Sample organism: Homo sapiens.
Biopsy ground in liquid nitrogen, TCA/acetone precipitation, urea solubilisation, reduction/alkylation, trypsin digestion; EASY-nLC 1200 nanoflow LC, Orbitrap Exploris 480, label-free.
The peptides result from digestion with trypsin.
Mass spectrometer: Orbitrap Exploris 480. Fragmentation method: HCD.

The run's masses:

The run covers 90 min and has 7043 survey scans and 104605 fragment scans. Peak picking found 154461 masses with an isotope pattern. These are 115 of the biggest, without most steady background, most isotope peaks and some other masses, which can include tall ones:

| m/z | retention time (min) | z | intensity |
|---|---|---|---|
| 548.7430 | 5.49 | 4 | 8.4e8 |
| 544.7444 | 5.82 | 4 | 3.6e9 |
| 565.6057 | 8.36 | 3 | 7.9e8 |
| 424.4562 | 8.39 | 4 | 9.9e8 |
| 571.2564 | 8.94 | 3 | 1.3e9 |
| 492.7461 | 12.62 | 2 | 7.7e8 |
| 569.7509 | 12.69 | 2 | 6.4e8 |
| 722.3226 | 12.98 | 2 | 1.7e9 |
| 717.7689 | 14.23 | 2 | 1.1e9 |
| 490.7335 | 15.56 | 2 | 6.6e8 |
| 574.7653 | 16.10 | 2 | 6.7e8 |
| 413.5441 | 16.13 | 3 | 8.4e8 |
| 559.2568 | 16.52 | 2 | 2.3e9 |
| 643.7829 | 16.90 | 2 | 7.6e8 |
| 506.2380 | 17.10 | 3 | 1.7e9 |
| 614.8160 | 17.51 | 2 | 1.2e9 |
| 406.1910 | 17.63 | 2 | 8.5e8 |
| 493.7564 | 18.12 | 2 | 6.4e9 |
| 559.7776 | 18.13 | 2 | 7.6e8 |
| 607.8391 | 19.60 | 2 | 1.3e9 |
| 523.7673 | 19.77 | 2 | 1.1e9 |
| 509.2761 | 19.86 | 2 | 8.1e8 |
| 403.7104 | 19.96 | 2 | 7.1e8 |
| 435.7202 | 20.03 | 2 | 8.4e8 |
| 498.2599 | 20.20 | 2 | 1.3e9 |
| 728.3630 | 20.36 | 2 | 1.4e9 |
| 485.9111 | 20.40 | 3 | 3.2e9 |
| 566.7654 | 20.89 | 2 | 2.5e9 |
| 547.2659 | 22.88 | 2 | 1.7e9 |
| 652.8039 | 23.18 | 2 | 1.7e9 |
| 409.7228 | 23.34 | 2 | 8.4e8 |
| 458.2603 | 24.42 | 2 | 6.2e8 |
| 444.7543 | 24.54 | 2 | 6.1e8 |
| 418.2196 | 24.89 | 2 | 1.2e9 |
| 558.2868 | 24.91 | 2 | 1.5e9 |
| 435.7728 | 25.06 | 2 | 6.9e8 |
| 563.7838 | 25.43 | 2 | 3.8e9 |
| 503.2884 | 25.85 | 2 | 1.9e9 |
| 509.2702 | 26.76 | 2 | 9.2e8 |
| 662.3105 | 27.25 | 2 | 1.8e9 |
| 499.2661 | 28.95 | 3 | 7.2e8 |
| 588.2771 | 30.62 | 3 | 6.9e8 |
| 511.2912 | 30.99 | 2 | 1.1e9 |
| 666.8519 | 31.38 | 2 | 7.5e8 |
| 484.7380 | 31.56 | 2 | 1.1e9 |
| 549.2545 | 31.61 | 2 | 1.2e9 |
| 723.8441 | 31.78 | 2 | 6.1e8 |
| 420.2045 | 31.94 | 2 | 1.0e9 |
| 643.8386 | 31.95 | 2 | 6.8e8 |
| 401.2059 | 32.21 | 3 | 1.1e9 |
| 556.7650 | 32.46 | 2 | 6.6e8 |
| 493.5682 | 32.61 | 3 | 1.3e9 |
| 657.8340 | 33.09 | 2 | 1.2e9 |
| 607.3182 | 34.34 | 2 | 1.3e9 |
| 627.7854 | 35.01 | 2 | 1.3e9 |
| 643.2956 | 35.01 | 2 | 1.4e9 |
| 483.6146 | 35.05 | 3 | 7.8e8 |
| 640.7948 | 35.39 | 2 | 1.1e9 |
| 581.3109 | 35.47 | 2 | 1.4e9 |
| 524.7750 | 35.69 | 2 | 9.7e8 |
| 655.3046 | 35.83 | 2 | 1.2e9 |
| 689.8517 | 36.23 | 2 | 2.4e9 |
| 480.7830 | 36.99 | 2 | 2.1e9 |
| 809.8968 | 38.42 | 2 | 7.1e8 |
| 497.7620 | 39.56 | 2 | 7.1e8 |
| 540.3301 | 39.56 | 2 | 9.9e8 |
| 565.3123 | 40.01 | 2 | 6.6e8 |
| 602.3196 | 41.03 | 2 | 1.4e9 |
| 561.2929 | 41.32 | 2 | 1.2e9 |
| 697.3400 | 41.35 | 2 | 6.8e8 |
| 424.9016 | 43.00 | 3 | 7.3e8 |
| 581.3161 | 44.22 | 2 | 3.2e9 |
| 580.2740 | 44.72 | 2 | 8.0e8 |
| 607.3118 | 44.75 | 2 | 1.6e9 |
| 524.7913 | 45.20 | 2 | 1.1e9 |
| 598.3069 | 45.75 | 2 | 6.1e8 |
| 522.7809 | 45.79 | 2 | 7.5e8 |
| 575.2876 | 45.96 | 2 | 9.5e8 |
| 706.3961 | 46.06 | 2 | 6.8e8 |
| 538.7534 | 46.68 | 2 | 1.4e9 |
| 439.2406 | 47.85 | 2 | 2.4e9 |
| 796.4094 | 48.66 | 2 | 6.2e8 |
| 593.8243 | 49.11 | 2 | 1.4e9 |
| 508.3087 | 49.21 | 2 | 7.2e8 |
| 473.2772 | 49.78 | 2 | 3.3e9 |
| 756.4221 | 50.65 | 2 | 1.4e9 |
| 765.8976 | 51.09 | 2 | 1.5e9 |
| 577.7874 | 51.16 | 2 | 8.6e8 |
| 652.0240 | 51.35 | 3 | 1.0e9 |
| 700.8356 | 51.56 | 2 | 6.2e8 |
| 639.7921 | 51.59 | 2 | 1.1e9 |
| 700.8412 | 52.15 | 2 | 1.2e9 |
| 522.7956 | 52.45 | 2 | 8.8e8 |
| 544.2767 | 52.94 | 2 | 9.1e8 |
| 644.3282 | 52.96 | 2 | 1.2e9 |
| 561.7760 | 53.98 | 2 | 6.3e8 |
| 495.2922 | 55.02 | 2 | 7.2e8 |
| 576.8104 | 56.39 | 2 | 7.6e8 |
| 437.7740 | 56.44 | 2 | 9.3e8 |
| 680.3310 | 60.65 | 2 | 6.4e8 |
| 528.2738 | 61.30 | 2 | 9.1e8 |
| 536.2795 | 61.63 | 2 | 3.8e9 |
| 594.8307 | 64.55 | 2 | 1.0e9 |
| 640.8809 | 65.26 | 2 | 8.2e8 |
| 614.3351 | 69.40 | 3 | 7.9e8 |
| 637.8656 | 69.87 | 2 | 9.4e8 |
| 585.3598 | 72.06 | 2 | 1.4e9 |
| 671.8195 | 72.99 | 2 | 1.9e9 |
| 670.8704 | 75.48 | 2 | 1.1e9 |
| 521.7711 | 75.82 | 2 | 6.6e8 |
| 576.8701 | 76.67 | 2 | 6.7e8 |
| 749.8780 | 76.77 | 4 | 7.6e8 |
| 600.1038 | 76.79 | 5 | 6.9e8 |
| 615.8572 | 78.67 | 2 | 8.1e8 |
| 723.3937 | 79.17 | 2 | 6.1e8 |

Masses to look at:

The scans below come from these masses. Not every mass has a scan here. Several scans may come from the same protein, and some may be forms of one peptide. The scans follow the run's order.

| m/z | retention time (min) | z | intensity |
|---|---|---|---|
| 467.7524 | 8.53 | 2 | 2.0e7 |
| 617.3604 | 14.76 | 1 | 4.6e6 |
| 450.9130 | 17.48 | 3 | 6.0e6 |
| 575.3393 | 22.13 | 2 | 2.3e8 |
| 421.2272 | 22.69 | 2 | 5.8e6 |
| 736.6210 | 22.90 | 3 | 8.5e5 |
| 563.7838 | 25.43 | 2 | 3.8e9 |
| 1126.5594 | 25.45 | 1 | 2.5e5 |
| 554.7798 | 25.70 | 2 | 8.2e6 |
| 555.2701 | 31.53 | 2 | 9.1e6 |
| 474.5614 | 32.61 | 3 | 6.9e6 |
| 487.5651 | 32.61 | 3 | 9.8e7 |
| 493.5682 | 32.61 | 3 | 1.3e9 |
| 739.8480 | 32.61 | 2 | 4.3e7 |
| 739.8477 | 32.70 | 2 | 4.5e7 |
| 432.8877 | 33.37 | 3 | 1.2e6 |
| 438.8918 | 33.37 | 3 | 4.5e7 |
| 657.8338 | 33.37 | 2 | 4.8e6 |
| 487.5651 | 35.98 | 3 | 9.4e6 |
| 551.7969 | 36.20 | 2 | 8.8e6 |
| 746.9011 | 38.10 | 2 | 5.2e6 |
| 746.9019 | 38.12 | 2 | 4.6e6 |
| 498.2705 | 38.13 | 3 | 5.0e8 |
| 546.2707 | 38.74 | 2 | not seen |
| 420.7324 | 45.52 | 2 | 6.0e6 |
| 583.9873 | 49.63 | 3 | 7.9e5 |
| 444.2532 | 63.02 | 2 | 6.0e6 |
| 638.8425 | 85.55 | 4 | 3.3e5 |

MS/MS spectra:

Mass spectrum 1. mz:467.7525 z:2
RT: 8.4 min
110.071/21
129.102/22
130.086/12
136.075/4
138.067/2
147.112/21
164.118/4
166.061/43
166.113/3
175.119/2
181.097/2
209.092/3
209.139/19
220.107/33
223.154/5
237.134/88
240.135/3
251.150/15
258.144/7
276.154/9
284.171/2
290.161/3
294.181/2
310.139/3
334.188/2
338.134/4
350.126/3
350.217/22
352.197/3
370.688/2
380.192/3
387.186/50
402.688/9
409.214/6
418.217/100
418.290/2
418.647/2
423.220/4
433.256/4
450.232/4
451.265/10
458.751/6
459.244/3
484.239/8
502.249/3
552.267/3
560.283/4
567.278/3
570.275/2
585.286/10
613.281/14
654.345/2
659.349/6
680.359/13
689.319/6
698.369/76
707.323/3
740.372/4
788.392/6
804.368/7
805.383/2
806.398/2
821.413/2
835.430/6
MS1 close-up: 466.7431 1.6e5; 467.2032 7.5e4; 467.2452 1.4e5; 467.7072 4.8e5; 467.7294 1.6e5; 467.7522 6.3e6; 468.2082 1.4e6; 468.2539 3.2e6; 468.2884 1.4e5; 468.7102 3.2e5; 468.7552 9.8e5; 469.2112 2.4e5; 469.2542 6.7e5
Proposed sequence: VHLTPE(-h2o)EK (weak, 55%); VHLT(-h2o)PEEK (very weak, 30%)
From: Hemoglobin subunit beta (HBB, P68871) (or a close relative), if the peptide is right
Ion assignments under the best match:
y7++: 418.217
b2: 237.134
y6: 698.369
y3: 387.186
y1-H2O: 129.102
b3: 350.217
imm H: 110.071
y1: 147.112
a2: 209.139
HL internal: 251.150
y6-H2O: 680.359
y1-NH3: 130.086
y5: 585.286
b4: 451.265
y2: 276.154
y4: 484.239
y2-H2O: 258.144
b6: 659.349
y7: 835.430
b7: 788.392
prec-H2O++: 458.751
y7-H2O++: 409.214
HL-CO internal: 223.154
PE(-h2o)E internal: 338.134
b4-H2O: 433.256
LTPE(-h2o) internal: 423.220
HLT internal: 352.197
PE(-h2o) internal: 209.092
y5-H2O: 567.278
TPE(-h2o) internal: 310.139
PE(-h2o)-CO internal: 181.097
HLT-H2O internal: 334.188

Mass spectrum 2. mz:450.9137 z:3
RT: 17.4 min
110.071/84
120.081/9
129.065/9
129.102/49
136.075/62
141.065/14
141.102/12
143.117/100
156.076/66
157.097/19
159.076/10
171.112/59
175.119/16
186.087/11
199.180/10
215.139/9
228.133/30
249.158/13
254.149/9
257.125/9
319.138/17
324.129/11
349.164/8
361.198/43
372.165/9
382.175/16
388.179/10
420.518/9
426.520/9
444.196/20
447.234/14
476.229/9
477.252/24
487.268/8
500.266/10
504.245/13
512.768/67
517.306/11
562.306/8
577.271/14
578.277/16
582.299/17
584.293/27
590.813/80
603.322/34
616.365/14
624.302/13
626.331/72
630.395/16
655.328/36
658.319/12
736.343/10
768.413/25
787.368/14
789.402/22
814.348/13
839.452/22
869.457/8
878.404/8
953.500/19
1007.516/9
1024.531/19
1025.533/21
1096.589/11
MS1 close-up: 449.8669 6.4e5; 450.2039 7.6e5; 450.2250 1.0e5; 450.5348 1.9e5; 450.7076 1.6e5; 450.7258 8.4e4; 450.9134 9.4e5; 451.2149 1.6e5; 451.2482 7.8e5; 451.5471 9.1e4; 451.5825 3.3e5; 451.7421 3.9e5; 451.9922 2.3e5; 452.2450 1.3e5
Proposed sequence: VAGVANALAHKYH (very strong, 99%)
From: Hemoglobin subunit beta (HBB, P68871) (or a close relative)
Ion assignments:
a2: 143.117
imm H: 110.071
y11++: 590.813
y12++: 626.331
y9++: 512.768
y1: 156.076
imm Y: 136.075
b2: 171.112
GV-CO internal: 129.102
y5: 655.328
b3: 228.133
y4: 584.293
y6: 768.413
y8++: 477.252
y7: 839.452
y9 isotope: 1025.533
GV internal: 157.097
y8: 953.500
y9: 1024.531
y2: 319.138
y11-NH3++: 582.299
y3: 447.234
AN internal: 186.087
ANA internal: 257.125
AG internal: 129.065
y10++: 562.306

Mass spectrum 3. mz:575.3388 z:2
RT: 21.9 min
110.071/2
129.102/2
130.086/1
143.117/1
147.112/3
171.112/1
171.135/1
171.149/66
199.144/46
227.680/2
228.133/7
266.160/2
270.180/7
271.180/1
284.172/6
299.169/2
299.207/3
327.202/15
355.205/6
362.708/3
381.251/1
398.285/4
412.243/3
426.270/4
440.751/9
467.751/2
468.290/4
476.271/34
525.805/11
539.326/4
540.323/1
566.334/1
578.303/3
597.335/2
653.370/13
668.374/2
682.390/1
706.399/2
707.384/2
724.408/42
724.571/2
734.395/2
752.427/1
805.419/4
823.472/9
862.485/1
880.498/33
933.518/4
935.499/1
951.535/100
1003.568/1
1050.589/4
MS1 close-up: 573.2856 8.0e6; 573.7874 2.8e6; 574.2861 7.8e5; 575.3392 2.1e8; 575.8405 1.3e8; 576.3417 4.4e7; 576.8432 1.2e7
Proposed sequence: VVAGVANALAHK (very strong, 99%)
From: Hemoglobin subunit beta (HBB, P68871) (or a close relative)
Ion assignments:
y10: 951.535
a2: 171.149
b2: 199.144
y7: 724.408
y10++: 476.271
y9: 880.498
b4: 327.202
y6: 653.370
y11++: 525.805
y8: 823.472
y9++: 440.751
VAG internal: 228.133
b3: 270.180
y2: 284.172
y3: 355.205
y5: 539.326
y4: 468.290
b5: 426.270
y1: 147.112
a4: 299.207
y7++: 362.708
y8++: 412.243
y7-NH3: 707.384
y2-H2O: 266.160
y1-H2O: 129.102
NAL internal: 299.169
imm H: 110.071
y10-NH3++: 467.751
b8: 682.390
VA internal: 171.112
VA-CO internal: 143.117
b11: 1003.568
prec-H2O++: 566.334
y1-NH3: 130.086

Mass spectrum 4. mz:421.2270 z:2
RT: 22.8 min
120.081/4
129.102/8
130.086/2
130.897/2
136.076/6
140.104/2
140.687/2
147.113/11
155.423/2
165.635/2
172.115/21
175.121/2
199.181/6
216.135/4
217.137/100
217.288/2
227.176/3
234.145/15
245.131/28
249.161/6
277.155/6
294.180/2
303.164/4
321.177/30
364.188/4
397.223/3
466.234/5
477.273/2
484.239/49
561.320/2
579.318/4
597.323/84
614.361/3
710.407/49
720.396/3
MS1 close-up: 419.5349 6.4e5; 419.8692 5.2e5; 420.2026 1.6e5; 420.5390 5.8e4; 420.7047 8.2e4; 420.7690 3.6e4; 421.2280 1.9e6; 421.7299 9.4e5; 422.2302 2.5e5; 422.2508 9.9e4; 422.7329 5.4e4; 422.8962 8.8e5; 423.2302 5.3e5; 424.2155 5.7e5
Proposed sequence: MLIYSSK (very strong, 98%)
From: Golgi reassembly-stacking protein 2 (GORASP2, Q9H8Y8) (or a close relative)
Ion assignments:
a2: 217.137
y5: 597.323
y4: 484.239
y6: 710.407
y3: 321.177
b2: 245.131
y2: 234.145
y1: 147.113
y1-H2O: 129.102
LI-CO internal: 199.181
IY-CO internal: 249.161
imm Y: 136.076
IY internal: 277.155
y4-H2O: 466.234
y3-H2O: 303.164
y2-H2O: 216.135
IYS internal: 364.188
y5-H2O: 579.318
LI internal: 227.176
LIYS internal: 477.273
y1-NH3: 130.086

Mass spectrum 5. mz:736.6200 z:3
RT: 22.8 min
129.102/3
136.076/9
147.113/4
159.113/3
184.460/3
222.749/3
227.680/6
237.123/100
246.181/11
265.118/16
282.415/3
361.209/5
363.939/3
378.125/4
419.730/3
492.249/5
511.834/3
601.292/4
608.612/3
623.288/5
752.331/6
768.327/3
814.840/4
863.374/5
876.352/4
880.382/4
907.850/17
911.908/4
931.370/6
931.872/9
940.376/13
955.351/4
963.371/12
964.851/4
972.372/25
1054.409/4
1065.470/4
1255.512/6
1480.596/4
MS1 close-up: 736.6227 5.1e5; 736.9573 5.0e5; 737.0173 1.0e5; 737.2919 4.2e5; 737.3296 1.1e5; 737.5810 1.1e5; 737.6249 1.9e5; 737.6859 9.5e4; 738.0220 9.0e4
Proposed sequence: TYEGM(ox)MHSSC(cam)QQEMMDVK (weak, 55%); TYEGMM(ox)HSSC(cam)QQEMMDVK (weak, 40%)
From: Acyl-protein thioesterase 1 (LYPLA1, O75608)
Ion assignments under the best match:
a2: 237.123
y16++: 972.372
y15++: 907.850
b2: 265.118
y16-CH4SO++: 940.376
y16-H2O++: 963.371
y2: 246.181
imm Y: 136.076
y6: 752.331
y10: 1255.512
y3: 361.209
y5: 623.288
y4: 492.249
y1: 147.113
y7: 880.382
y1-H2O: 129.102

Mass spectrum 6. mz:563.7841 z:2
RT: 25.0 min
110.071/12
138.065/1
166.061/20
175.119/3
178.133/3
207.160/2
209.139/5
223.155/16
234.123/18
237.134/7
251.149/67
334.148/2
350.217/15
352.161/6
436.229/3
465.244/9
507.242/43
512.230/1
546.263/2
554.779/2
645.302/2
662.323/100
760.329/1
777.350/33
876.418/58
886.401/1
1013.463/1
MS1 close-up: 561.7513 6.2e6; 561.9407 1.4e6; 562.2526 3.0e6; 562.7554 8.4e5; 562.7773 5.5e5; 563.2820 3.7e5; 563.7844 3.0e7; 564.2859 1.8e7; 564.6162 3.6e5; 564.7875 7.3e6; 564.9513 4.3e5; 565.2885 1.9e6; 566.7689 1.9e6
Proposed sequence: LHVDPENFR (very strong, 99%)
From: Hemoglobin subunit beta (HBB, P68871) (or a close relative)
Ion assignments:
y5: 662.323
b2: 251.149
y7: 876.418
y8++: 507.242
y6: 777.350
a2: 223.155
b3: 350.217
imm H: 110.071
b4: 465.244
HV internal: 237.134
HVD internal: 352.161
HV-CO internal: 209.139
y1: 175.119
y3: 436.229
y5-NH3: 645.302
prec-H2O++: 554.779
y6-NH3: 760.329

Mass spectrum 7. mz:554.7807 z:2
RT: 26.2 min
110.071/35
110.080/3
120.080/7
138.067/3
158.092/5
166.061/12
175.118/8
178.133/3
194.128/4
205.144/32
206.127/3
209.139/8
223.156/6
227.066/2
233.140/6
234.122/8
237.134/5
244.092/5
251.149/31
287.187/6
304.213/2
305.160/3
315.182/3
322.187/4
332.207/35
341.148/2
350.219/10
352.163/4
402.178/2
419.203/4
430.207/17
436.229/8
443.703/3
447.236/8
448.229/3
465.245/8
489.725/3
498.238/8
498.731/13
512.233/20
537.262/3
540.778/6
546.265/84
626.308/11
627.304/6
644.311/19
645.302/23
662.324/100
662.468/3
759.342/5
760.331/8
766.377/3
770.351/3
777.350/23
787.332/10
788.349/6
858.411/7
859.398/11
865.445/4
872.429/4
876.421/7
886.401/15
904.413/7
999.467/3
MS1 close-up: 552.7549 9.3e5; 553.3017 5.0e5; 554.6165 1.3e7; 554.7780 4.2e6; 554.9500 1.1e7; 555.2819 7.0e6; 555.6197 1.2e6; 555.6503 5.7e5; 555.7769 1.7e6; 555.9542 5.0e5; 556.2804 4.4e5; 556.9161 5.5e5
Proposed sequence: none found

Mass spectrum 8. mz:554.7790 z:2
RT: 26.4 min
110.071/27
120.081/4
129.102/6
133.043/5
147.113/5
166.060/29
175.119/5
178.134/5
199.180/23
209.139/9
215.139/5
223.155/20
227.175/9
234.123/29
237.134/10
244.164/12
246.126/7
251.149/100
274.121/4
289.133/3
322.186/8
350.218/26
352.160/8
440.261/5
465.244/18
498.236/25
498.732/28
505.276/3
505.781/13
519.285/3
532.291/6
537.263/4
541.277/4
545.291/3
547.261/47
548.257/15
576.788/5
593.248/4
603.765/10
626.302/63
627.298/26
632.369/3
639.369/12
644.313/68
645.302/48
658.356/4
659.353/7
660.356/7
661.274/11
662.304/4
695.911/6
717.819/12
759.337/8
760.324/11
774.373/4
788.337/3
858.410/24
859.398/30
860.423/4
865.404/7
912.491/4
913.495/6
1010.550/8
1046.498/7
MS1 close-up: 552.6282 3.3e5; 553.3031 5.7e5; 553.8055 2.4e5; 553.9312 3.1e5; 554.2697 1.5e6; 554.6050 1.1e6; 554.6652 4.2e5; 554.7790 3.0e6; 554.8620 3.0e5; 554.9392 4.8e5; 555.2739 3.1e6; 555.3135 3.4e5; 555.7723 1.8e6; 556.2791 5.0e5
Against scan 6, this peptide measures about 18.01 Da lighter. Shared peaks include that scan's b2, b3, b4 and y1. Moved by the same mass, divided by the ion's charge: scan 6's y5 to 644.313, y6 to 759.337, y7 to 858.410, y8++ to 498.236.
Proposed sequence: LHVDPE(-h2o)NFR (strong, 85%)
From: Hemoglobin subunit beta (HBB, P68871) (or a close relative)
Ion assignments:
b2: 251.149
y5: 644.313
y5-H2O: 626.302
y4: 547.261
imm H: 110.071
b3: 350.218
y8++: 498.236
y7: 858.410
a2: 223.155
b4: 465.244
HV internal: 237.134
HV-CO internal: 209.139
y2: 322.186
HVD internal: 352.160
y6: 759.337
y1: 175.119
imm F: 120.081

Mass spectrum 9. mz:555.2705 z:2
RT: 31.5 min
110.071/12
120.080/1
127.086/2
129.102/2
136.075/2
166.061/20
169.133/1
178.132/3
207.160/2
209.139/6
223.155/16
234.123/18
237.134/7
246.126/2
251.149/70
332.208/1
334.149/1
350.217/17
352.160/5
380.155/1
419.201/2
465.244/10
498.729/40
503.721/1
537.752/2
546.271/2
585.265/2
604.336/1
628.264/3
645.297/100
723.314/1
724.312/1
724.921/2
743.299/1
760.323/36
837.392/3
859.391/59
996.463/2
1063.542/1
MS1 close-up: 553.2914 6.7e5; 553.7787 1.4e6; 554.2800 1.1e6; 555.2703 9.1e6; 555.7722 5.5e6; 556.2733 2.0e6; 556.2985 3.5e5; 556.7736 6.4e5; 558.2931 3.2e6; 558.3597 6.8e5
Compared with scan 6, this peptide measures about 17.03 Da lighter. Recurring here: that scan's b2, b3 and b4. Moved by the same mass, divided by the ion's charge: that scan's y3 to 419.201, y5 to 645.297, y6 to 760.323, y7 to 859.391, y8++ to 498.729.
Proposed sequence: LHVDPEN(-nh3)FR (moderate, 70%)
From: Hemoglobin subunit beta (HBB, P68871) (or a close relative), if the peptide is right
Ion assignments:
y5: 645.297
b2: 251.149
y7: 859.391
y8++: 498.729
y6: 760.323
b3: 350.217
a2: 223.155
imm H: 110.071
b4: 465.244
HV internal: 237.134
HV-CO internal: 209.139
HVD internal: 352.160
y5-NH3: 628.264
y3: 419.201
prec-H2O++: 546.271
y6-NH3: 743.299
b3-H2O: 332.208
imm F: 120.080

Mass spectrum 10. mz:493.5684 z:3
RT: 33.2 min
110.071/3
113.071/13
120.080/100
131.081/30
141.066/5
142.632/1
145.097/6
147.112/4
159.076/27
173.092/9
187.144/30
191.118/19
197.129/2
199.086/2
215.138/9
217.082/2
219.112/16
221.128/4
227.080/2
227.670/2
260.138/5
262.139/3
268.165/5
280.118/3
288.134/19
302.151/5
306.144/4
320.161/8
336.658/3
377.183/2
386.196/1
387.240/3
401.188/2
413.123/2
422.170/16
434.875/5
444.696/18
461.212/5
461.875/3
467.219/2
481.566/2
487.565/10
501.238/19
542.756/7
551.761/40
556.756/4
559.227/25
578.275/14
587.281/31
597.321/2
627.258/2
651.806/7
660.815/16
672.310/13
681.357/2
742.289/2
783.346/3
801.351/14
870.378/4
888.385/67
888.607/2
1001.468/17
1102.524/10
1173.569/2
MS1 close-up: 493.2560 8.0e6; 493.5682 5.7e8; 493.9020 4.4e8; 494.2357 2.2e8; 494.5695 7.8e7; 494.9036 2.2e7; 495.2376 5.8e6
Proposed sequence: GTFATLSELHC(cam)DK (very strong, 99%)
From: Hemoglobin subunit beta (HBB, P68871) (or a close relative)
Ion assignments:
imm F: 120.080
y7: 888.385
y9++: 551.761
y10++: 587.281
TL-CO internal: 187.144
a2: 131.081
b2: 159.076
y4: 559.227
FA-CO internal: 191.118
y8++: 501.238
b3-H2O: 288.134
y7++: 444.696
y8: 1001.468
FA internal: 219.112
y11++: 660.815
y3: 422.170
y10-H2O++: 578.275
y6: 801.351
y5: 672.310
prec-H2O+++: 487.565
y9: 1102.524
TL internal: 215.138
AT internal: 173.092
TFA internal: 320.161
y9-H2O++: 542.756
y11-H2O++: 651.806
AT-CO internal: 145.097
b2-H2O: 141.066
TFA-H2O internal: 302.151
y1: 147.112
y7-H2O: 870.378
b3: 306.144
imm H: 110.071
y6-H2O: 783.346
y4++: 280.118
y2: 262.139
y5++: 336.658
TL-H2O internal: 197.129
SE internal: 217.082
b4: 377.183
HC(cam)D internal: 413.123

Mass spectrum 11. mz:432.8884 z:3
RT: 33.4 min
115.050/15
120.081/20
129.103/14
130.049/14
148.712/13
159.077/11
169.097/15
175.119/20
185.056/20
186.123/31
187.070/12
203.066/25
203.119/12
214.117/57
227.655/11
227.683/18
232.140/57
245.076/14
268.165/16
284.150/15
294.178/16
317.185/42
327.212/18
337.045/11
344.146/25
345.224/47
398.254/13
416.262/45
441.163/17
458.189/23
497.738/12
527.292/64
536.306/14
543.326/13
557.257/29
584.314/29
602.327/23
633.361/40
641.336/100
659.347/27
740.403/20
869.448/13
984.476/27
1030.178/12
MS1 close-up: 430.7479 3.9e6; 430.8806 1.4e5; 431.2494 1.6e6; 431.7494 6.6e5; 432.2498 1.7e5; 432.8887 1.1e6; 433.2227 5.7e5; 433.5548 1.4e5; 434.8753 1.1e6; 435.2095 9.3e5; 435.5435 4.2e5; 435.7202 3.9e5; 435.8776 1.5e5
Proposed sequence: no peptide assigned

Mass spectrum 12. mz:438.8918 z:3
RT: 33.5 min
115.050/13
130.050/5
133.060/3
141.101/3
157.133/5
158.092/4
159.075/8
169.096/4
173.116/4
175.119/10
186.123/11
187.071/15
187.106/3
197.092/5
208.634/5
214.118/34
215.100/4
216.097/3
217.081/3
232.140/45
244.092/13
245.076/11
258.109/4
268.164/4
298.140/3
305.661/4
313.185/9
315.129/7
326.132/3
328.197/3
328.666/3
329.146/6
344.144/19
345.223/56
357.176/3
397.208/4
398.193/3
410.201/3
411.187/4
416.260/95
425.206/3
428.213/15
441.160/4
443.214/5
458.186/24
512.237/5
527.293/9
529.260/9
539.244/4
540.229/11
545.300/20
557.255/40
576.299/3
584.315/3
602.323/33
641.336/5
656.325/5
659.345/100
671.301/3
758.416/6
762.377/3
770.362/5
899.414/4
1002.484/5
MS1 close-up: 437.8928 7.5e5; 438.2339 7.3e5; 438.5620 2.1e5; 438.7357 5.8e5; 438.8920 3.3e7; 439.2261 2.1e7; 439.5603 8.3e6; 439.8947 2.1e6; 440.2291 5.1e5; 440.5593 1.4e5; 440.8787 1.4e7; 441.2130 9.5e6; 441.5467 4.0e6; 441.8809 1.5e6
Proposed sequence: VNVDEVGGEALGR (very strong, 99%)
From: Hemoglobin subunit beta (HBB, P68871) (or a close relative)
Ion assignments:
y7: 659.345
y4: 416.260
y3: 345.223
y2: 232.140
b5: 557.255
b2: 214.118
y6: 602.323
NVDE internal: 458.186
y5: 545.300
VDE internal: 344.144
b4: 428.213
GE internal: 187.071
GG internal: 115.050
GGE internal: 244.092
DE internal: 245.076
a2: 186.123
b5-NH3: 540.229
y1: 175.119
a5: 529.260
y5-H2O: 527.293
b3: 313.185
GE-CO internal: 159.075
GGEA internal: 315.129
y8: 758.416
NVD internal: 329.146
y4++: 208.634
b6: 656.325
y7-H2O: 641.336
VDEV internal: 443.214
y10: 1002.484
b8: 770.362
b2-NH3: 197.092
y3++: 173.116
b4-NH3: 411.187
b5-H2O: 539.244
VD internal: 215.100
GEA internal: 258.109
b9: 899.414
y1-NH3: 158.092
y3-NH3: 328.197
VDE-H2O internal: 326.132
b4-H2O: 410.201
y6-H2O: 584.315
VD-CO internal: 187.106
DE-CO internal: 217.081

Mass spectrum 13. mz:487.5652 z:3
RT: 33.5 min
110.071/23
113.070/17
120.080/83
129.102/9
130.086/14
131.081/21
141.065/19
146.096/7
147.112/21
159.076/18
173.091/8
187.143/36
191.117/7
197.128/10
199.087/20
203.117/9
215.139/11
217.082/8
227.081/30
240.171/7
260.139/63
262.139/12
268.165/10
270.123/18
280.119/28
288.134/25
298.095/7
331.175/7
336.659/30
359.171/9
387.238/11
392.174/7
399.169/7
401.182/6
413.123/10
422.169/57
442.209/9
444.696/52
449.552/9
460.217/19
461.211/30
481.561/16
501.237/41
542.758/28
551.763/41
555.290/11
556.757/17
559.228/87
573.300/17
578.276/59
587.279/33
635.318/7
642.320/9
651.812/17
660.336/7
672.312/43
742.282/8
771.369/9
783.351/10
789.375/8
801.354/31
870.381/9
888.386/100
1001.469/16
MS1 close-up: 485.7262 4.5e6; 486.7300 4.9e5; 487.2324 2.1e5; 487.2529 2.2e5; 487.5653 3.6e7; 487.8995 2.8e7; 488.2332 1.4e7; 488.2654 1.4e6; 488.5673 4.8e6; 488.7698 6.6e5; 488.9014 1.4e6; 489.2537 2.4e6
Relative to scan 10, the neutral mass is about 18.01 Da lighter. The peaks in common include scan 10's y4++, y5, y5++, y6, y7, y7++, y8 and y8++. Shifted by that mass, divided by the ion's charge: that scan's y9++ to 542.758, y10++ to 578.276, y11++ to 651.812.
Proposed sequence: GTFAT(-h2o)LSELHC(cam)DK (weak, 60%); GT(-h2o)FATLSELHC(cam)DK (very weak, 5%)
From: Hemoglobin subunit beta (HBB, P68871) (or a close relative), if the peptide is right
Ion assignments under the best match:
y7: 888.386
y4: 559.228
imm F: 120.080
y10++: 578.276
y3: 422.169
y7++: 444.696
y5: 672.312
y8++: 501.237
y6: 801.354
y5++: 336.659
y9++: 542.758
y4++: 280.119
b3-H2O: 288.134
imm H: 110.071
a2: 131.081
y1: 147.112
b2-H2O: 141.065
b5: 460.217
b2: 159.076
b6: 573.300
y11++: 651.812
prec-H2O+++: 481.561
y8: 1001.469
y1-NH3: 130.086
y2: 262.139
b6-H2O: 555.290
AT(-h2o)L internal: 268.165
T(-h2o)L internal: 197.128
HC(cam)D internal: 413.123
y1-H2O: 129.102
b8-H2O: 771.369
y7-H2O: 870.381
b4-H2O: 359.171
b5-H2O: 442.209
b7-H2O: 642.320
SE internal: 217.082
b8: 789.375
HC(cam) internal: 298.095
y6-H2O++: 392.174
b7: 660.336
y6++: 401.182

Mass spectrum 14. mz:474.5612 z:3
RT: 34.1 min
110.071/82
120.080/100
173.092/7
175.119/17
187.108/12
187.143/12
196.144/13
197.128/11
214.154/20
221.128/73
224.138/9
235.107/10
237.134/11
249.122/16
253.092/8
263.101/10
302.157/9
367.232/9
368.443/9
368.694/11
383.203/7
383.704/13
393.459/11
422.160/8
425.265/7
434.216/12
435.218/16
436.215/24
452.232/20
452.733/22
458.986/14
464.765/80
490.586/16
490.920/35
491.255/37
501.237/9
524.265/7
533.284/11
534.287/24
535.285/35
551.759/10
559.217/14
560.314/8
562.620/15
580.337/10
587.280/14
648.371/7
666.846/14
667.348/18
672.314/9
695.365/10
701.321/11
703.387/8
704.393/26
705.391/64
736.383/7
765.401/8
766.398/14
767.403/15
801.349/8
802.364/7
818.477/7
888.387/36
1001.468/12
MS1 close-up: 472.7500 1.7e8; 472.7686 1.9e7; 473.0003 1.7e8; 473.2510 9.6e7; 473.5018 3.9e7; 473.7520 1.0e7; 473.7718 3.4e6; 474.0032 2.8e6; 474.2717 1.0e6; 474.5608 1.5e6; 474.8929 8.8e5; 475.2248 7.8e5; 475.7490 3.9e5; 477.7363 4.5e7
Against scan 10, the neutral mass is about 57.02 Da lighter. The two peak together, so the shorter may have broken off the longer in the ion source. Recurring here: that scan's y5, y6, y7, y8, y8++, y9++ and y10++. Moved by the same mass: scan 10's b3 to 249.122 (b2 here).
Proposed sequence: TFATLSELHC(cam)DK (strong, 90%)
From: Hemoglobin subunit beta (HBB, P68871) (or a close relative)
Ion assignments:
imm F: 120.080
imm H: 110.071
a2: 221.128
y7: 888.387
b5: 534.287
b2: 249.122
y10++: 587.280
y8: 1001.468
y9++: 551.759
y8++: 501.237
y5: 672.314
y6: 801.349

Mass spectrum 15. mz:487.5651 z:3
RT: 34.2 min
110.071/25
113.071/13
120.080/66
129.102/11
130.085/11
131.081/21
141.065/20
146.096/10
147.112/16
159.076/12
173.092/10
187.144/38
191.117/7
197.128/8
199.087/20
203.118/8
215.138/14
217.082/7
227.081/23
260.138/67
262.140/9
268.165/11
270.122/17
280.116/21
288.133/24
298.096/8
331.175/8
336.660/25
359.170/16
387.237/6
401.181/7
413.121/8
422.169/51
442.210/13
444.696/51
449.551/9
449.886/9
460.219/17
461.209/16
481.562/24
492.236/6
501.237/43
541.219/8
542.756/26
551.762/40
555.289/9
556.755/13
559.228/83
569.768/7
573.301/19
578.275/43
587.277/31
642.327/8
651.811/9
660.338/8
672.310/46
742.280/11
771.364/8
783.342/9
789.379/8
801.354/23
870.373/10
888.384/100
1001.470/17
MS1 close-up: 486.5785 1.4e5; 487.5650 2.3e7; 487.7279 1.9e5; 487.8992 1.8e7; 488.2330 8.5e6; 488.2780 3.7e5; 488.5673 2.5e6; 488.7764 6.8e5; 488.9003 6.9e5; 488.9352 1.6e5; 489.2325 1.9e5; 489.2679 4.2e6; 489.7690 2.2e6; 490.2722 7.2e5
Proposed sequence: unassigned

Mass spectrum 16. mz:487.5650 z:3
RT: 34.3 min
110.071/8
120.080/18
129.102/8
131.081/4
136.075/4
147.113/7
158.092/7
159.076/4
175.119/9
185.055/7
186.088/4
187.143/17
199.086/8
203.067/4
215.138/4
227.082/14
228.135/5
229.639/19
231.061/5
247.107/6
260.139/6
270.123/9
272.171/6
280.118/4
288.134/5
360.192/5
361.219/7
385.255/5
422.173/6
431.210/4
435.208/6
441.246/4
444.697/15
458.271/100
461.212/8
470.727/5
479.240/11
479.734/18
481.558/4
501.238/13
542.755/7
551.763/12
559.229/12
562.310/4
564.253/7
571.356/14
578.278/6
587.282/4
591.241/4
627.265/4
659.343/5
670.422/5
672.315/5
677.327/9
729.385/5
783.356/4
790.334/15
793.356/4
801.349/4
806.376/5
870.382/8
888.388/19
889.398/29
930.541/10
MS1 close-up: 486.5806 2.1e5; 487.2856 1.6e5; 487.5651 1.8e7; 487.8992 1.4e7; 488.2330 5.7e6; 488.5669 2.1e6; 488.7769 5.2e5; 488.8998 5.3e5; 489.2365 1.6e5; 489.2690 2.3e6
Proposed sequence: no peptide assigned

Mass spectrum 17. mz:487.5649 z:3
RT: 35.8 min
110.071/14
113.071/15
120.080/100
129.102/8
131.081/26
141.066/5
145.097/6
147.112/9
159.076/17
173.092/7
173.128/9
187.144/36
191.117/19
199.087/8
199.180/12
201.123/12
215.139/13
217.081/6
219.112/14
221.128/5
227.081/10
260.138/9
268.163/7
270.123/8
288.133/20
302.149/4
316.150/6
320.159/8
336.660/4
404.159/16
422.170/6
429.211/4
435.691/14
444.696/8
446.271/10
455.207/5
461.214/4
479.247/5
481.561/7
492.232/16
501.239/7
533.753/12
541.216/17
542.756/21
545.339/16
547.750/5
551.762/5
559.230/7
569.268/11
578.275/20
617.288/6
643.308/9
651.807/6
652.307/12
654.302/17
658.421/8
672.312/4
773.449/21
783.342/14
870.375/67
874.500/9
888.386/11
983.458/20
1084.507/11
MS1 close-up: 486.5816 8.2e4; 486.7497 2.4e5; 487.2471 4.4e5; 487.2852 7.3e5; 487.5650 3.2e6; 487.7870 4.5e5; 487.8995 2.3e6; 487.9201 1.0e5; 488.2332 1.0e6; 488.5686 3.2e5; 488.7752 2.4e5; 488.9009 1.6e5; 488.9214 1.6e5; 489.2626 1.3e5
Proposed sequence: unassigned

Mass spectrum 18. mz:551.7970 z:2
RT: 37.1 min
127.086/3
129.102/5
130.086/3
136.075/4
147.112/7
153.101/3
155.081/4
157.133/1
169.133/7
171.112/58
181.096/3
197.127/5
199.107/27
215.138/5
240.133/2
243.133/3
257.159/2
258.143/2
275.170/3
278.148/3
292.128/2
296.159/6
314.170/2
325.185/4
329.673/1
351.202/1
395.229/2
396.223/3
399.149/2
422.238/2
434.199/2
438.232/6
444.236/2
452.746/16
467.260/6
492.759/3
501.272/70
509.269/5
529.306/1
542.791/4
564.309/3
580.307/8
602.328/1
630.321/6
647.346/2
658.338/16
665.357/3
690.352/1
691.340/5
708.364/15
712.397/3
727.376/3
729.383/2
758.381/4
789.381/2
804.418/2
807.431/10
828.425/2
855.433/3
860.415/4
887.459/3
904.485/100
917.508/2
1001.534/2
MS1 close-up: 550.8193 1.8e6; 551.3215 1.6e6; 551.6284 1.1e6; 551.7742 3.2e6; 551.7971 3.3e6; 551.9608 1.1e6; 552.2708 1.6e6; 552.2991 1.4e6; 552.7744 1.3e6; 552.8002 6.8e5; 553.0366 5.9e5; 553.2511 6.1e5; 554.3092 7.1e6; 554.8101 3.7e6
Proposed sequence: TPPVQAAYQK (very strong, 99%)
From: Hemoglobin subunit beta (HBB, P68871) (or a close relative)
Ion assignments:
y8: 904.485
y9++: 501.272
a2: 171.112
b2: 199.107
y8++: 452.746
y6: 708.364
y7: 807.431
y5: 580.307
PV-CO internal: 169.133
y1: 147.112
PVQAA internal: 467.260
y3: 438.232
b3: 296.159
PVQAAY internal: 630.321
y1-H2O: 129.102
y6-NH3: 691.340
y4: 509.269
PV internal: 197.127
prec-H2O++: 542.791
PVQ internal: 325.185
imm Y: 136.075
y8-NH3: 887.459
b2-H2O: 181.096
PVQA internal: 396.223
PPVQAA internal: 564.309
b3-H2O: 278.148
y2: 275.170
y9-NH3++: 492.759
y1-NH3: 130.086
b7: 665.357
y9: 1001.534
y2-NH3: 258.143
PPVQ internal: 422.238
y8-NH3++: 444.236
YQ internal: 292.128
b8: 828.425
b7-H2O: 647.346
b4: 395.229
y2-H2O: 257.159
QAAY internal: 434.199

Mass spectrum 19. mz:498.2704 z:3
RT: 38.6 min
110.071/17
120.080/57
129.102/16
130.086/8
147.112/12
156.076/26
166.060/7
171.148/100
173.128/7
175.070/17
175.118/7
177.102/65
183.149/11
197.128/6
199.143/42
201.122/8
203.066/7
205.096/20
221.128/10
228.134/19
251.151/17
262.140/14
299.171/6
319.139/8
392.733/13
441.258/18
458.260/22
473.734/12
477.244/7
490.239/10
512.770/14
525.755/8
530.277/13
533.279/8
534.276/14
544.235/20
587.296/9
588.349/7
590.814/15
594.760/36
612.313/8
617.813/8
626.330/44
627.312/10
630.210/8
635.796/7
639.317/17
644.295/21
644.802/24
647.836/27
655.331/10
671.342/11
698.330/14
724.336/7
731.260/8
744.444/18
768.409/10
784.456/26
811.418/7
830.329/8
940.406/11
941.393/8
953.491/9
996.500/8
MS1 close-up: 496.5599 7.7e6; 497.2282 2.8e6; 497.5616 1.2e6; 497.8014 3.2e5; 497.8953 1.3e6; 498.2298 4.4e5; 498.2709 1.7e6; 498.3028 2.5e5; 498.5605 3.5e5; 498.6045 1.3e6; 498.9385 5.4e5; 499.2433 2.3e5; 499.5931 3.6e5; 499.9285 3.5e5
Compared with scan 3, the neutral mass is about 343.13 Da heavier. Shared peaks include scan 3's b2. Moved by the same mass, divided by the ion's charge: that scan's y1 to 490.239 (y3 here), y3 to 698.330 (y5 here), y4 to 811.418 (y6 here), y6 to 996.500 (y8 here), y7++ to 534.276 (y9++ here).
Proposed sequence: VVAGVANALAHK(carb)YH (strong, 90%)
From: Hemoglobin subunit beta (HBB, P68871) (or a close relative)
Ion assignments:
a2: 171.148
b2: 199.143
y12++: 647.836
y1: 156.076
VAG internal: 228.134
imm H: 110.071
y12-NH3++: 639.317
y9++: 534.276
y5: 698.330
y3: 490.239
y11++: 612.313
y9-NH3++: 525.755
y2: 319.139
y8: 996.500
y6: 811.418
NAL internal: 299.171

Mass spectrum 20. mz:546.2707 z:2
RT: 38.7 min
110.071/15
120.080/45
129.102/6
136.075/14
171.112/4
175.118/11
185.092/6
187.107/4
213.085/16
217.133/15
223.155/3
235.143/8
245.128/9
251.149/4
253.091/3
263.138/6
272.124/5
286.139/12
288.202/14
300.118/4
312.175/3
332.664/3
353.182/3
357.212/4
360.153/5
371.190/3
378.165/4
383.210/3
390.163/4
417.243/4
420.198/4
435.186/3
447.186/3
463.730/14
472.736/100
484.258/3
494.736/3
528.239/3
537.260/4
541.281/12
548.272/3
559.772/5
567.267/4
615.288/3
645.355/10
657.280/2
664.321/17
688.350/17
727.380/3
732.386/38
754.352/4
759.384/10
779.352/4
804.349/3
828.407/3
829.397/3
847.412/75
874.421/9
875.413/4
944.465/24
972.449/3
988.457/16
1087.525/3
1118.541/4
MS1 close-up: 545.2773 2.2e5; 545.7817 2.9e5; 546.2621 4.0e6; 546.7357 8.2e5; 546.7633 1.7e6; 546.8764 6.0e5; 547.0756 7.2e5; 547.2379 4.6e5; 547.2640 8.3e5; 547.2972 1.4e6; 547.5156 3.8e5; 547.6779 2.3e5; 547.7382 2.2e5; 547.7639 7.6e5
Proposed sequence: FPDSVEELR (very strong, 99%)
From: Mitochondrial import receptor subunit TOM34 (TOMM34, Q15785)
Ion assignments:
y8++: 472.736
y7: 847.412
imm F: 120.080
y6: 732.386
y8: 944.465
PD internal: 213.085
a2: 217.133
y8-H2O++: 463.730
y2: 288.202
y1: 175.118
y5: 645.355
b2: 245.128
PD-CO internal: 185.092
b3: 360.153
PDS internal: 300.118
y3: 417.243
prec-H2O++: 537.260
SV internal: 187.107
b4: 447.186
y7-H2O: 829.397
b5-H2O: 528.239
b6-H2O: 657.280
Probably mixed in: LGDVYVNDAFGTAHR (3+), giving b2 171.112, b3 286.139, y2 312.175, y4 484.258, y5 541.281, b5 548.272, y6 688.350, y7 759.384, y9 988.457, y10 1087.525

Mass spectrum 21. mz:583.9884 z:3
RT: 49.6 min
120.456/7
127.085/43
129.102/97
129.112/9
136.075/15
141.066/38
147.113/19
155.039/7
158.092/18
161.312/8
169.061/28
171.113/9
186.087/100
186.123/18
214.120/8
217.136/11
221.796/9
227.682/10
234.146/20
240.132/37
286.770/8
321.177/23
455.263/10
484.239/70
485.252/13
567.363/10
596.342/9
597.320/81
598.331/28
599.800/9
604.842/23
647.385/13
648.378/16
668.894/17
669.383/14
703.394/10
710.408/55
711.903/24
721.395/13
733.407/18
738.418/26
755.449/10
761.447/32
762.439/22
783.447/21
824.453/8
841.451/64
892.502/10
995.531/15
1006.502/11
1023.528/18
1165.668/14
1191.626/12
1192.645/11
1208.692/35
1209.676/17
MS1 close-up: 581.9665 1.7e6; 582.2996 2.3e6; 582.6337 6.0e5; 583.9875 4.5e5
Relative to scan 4, the neutral mass is about 908.50 Da heavier. Recurring here: that scan's y1, y2, y3, y4, y5 and y6.
Proposed sequence: ANVEKPVK(carb)MLIYSSK (strong, 90%)
From: Golgi reassembly-stacking protein 2 (GORASP2, Q9H8Y8)
Ion assignments:
b2: 186.087
y1-H2O: 129.102
y5: 597.320
y4: 484.239
y7: 841.451
y6: 710.408
y10: 1208.692
b2-NH3: 169.061
b7: 738.418
y3: 321.177
y10++: 604.842
y2: 234.146
y1: 147.113
a2: 158.092
y12++: 733.407
NV-CO internal: 186.123
b9-NH3: 1023.528
y11++: 668.894
imm Y: 136.075
y8-NH3: 995.531
b7-NH3: 721.395
y10-NH3: 1191.626
b8-NH3: 892.502
b8++: 455.263
NV internal: 214.120

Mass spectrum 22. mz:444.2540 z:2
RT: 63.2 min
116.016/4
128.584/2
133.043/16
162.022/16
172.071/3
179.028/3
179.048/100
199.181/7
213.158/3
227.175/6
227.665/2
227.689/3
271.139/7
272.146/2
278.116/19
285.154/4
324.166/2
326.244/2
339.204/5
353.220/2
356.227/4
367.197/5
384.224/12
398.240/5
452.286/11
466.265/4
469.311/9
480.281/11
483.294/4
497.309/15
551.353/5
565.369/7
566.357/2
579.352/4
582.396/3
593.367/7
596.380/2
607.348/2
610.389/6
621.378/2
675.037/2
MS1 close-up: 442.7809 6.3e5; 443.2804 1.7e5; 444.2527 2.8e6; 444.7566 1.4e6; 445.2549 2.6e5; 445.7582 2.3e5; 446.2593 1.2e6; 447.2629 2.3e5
Proposed sequence: LLGNVLVC(cam) (very strong, 98%)
From: Hemoglobin subunit beta (HBB, P68871) (or a close relative)
Ion assignments:
y1: 179.048
y2: 278.116
imm C(cam): 133.043
b5: 497.309
LGNV internal: 384.224
b5-NH3: 480.281
a5: 469.311
a2: 199.181
GNV internal: 271.139
b6-NH3: 593.367
b2: 227.175
b6: 610.389
b4: 398.240
LGN internal: 285.154
GN internal: 172.071
a6: 582.396
VL internal: 213.158

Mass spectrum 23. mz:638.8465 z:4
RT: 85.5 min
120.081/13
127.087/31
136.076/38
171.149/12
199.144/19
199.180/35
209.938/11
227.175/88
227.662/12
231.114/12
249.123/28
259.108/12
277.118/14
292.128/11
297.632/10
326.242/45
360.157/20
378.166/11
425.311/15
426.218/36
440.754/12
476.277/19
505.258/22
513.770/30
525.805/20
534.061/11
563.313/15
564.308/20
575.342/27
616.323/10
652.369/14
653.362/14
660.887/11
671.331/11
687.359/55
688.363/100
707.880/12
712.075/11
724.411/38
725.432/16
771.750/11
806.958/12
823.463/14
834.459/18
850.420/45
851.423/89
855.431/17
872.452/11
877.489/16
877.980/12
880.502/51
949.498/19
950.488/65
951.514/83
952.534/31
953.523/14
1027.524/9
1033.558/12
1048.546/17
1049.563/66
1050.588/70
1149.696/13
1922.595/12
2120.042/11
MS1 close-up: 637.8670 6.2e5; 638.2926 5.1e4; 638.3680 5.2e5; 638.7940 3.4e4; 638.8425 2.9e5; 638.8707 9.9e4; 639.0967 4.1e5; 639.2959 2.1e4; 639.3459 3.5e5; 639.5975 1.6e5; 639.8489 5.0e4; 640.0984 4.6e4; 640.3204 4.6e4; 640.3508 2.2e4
Against scan 3, this peptide measures about 1402.69 Da heavier. Shared peaks include scan 3's y6, y7, y8, y9, y9++, y10++ and y11++.
Proposed sequence: EFTPPVQAAYQK(carb)VVAGVANALAHK (strong, 90%)
From: Hemoglobin subunit beta (HBB, P68871) (or a close relative)
Ion assignments:
y11: 1050.588
b18++: 950.488
y9: 880.502
imm Y: 136.076
y7: 724.411
a2: 249.123
y12++: 575.342
b3-H2O: 360.157
y11++: 525.805
y10++: 476.277
y17++: 877.489
y6: 653.362
y13-NH3++: 652.369
y8: 823.463
b2: 277.118
y12: 1149.696
imm F: 120.081
b2-H2O: 259.108
y9++: 440.754
b3: 378.166
b6: 671.331
y13++: 660.887

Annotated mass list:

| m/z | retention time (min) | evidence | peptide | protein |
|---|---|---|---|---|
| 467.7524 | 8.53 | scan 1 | VHLTPE(-h2o)EK (uncertain) | HBB (or a close relative), if the peptide is right |
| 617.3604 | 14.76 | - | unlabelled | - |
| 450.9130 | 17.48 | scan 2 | VAGVANALAHKYH | HBB (or a close relative) |
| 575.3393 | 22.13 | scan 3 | VVAGVANALAHK | HBB (or a close relative) |
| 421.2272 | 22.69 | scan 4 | MLIYSSK | GORASP2 (or a close relative) |
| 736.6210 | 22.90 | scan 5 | TYEGM(ox)MHSSC(cam)QQEMMDVK (site uncertain) | LYPLA1 |
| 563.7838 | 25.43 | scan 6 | LHVDPENFR | HBB (or a close relative) |
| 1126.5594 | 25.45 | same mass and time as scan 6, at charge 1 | LHVDPENFR | HBB (or a close relative) |
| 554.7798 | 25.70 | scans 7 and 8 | LHVDPE(-h2o)NFR | HBB (or a close relative) |
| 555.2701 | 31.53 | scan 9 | LHVDPEN(-nh3)FR (uncertain) | HBB (or a close relative), if the peptide is right |
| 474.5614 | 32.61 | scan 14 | TFATLSELHC(cam)DK | HBB (or a close relative) |
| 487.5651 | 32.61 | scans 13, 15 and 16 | GTFAT(-h2o)LSELHC(cam)DK (uncertain) | HBB (or a close relative), if the peptide is right |
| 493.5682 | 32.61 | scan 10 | GTFATLSELHC(cam)DK | HBB (or a close relative) |
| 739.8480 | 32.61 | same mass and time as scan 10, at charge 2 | GTFATLSELHC(cam)DK | HBB (or a close relative) |
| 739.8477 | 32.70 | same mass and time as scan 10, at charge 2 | GTFATLSELHC(cam)DK | HBB (or a close relative) |
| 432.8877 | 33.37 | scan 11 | unlabelled | - |
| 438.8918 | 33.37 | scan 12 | VNVDEVGGEALGR | HBB (or a close relative) |
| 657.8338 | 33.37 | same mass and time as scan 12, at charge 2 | VNVDEVGGEALGR | HBB (or a close relative) |
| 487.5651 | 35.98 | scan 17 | unlabelled | - |
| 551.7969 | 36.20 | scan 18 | TPPVQAAYQK | HBB (or a close relative) |
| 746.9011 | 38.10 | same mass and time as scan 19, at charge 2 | VVAGVANALAHK(carb)YH | HBB (or a close relative) |
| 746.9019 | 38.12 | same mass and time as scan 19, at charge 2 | VVAGVANALAHK(carb)YH | HBB (or a close relative) |
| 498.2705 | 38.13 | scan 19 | VVAGVANALAHK(carb)YH | HBB (or a close relative) |
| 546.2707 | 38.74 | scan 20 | FPDSVEELR | TOMM34 |
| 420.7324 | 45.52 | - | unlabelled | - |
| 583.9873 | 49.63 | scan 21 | ANVEKPVK(carb)MLIYSSK | GORASP2 |
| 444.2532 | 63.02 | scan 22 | LLGNVLVC(cam) | HBB (or a close relative) |
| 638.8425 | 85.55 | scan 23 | EFTPPVQAAYQK(carb)VVAGVANALAHK | HBB (or a close relative) |

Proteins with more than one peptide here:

- Scans 2, 3, 6, 8, 10, 12, 14, 18, 19, 22 and 23: 10 peptides of Hemoglobin subunit beta (HBB, P68871). These scans cover residues 19-31, 84-113 and 122-147 of its 147 residues. 5 of the peptides could also come from a close relative. Scans 1, 9 and 13 may belong here too.
- Scans 4 and 21: 2 peptides of Golgi reassembly-stacking protein 2 (GORASP2, Q9H8Y8). These scans cover residues 61-75 of its 452 residues. 1 of the peptides could also come from a close relative.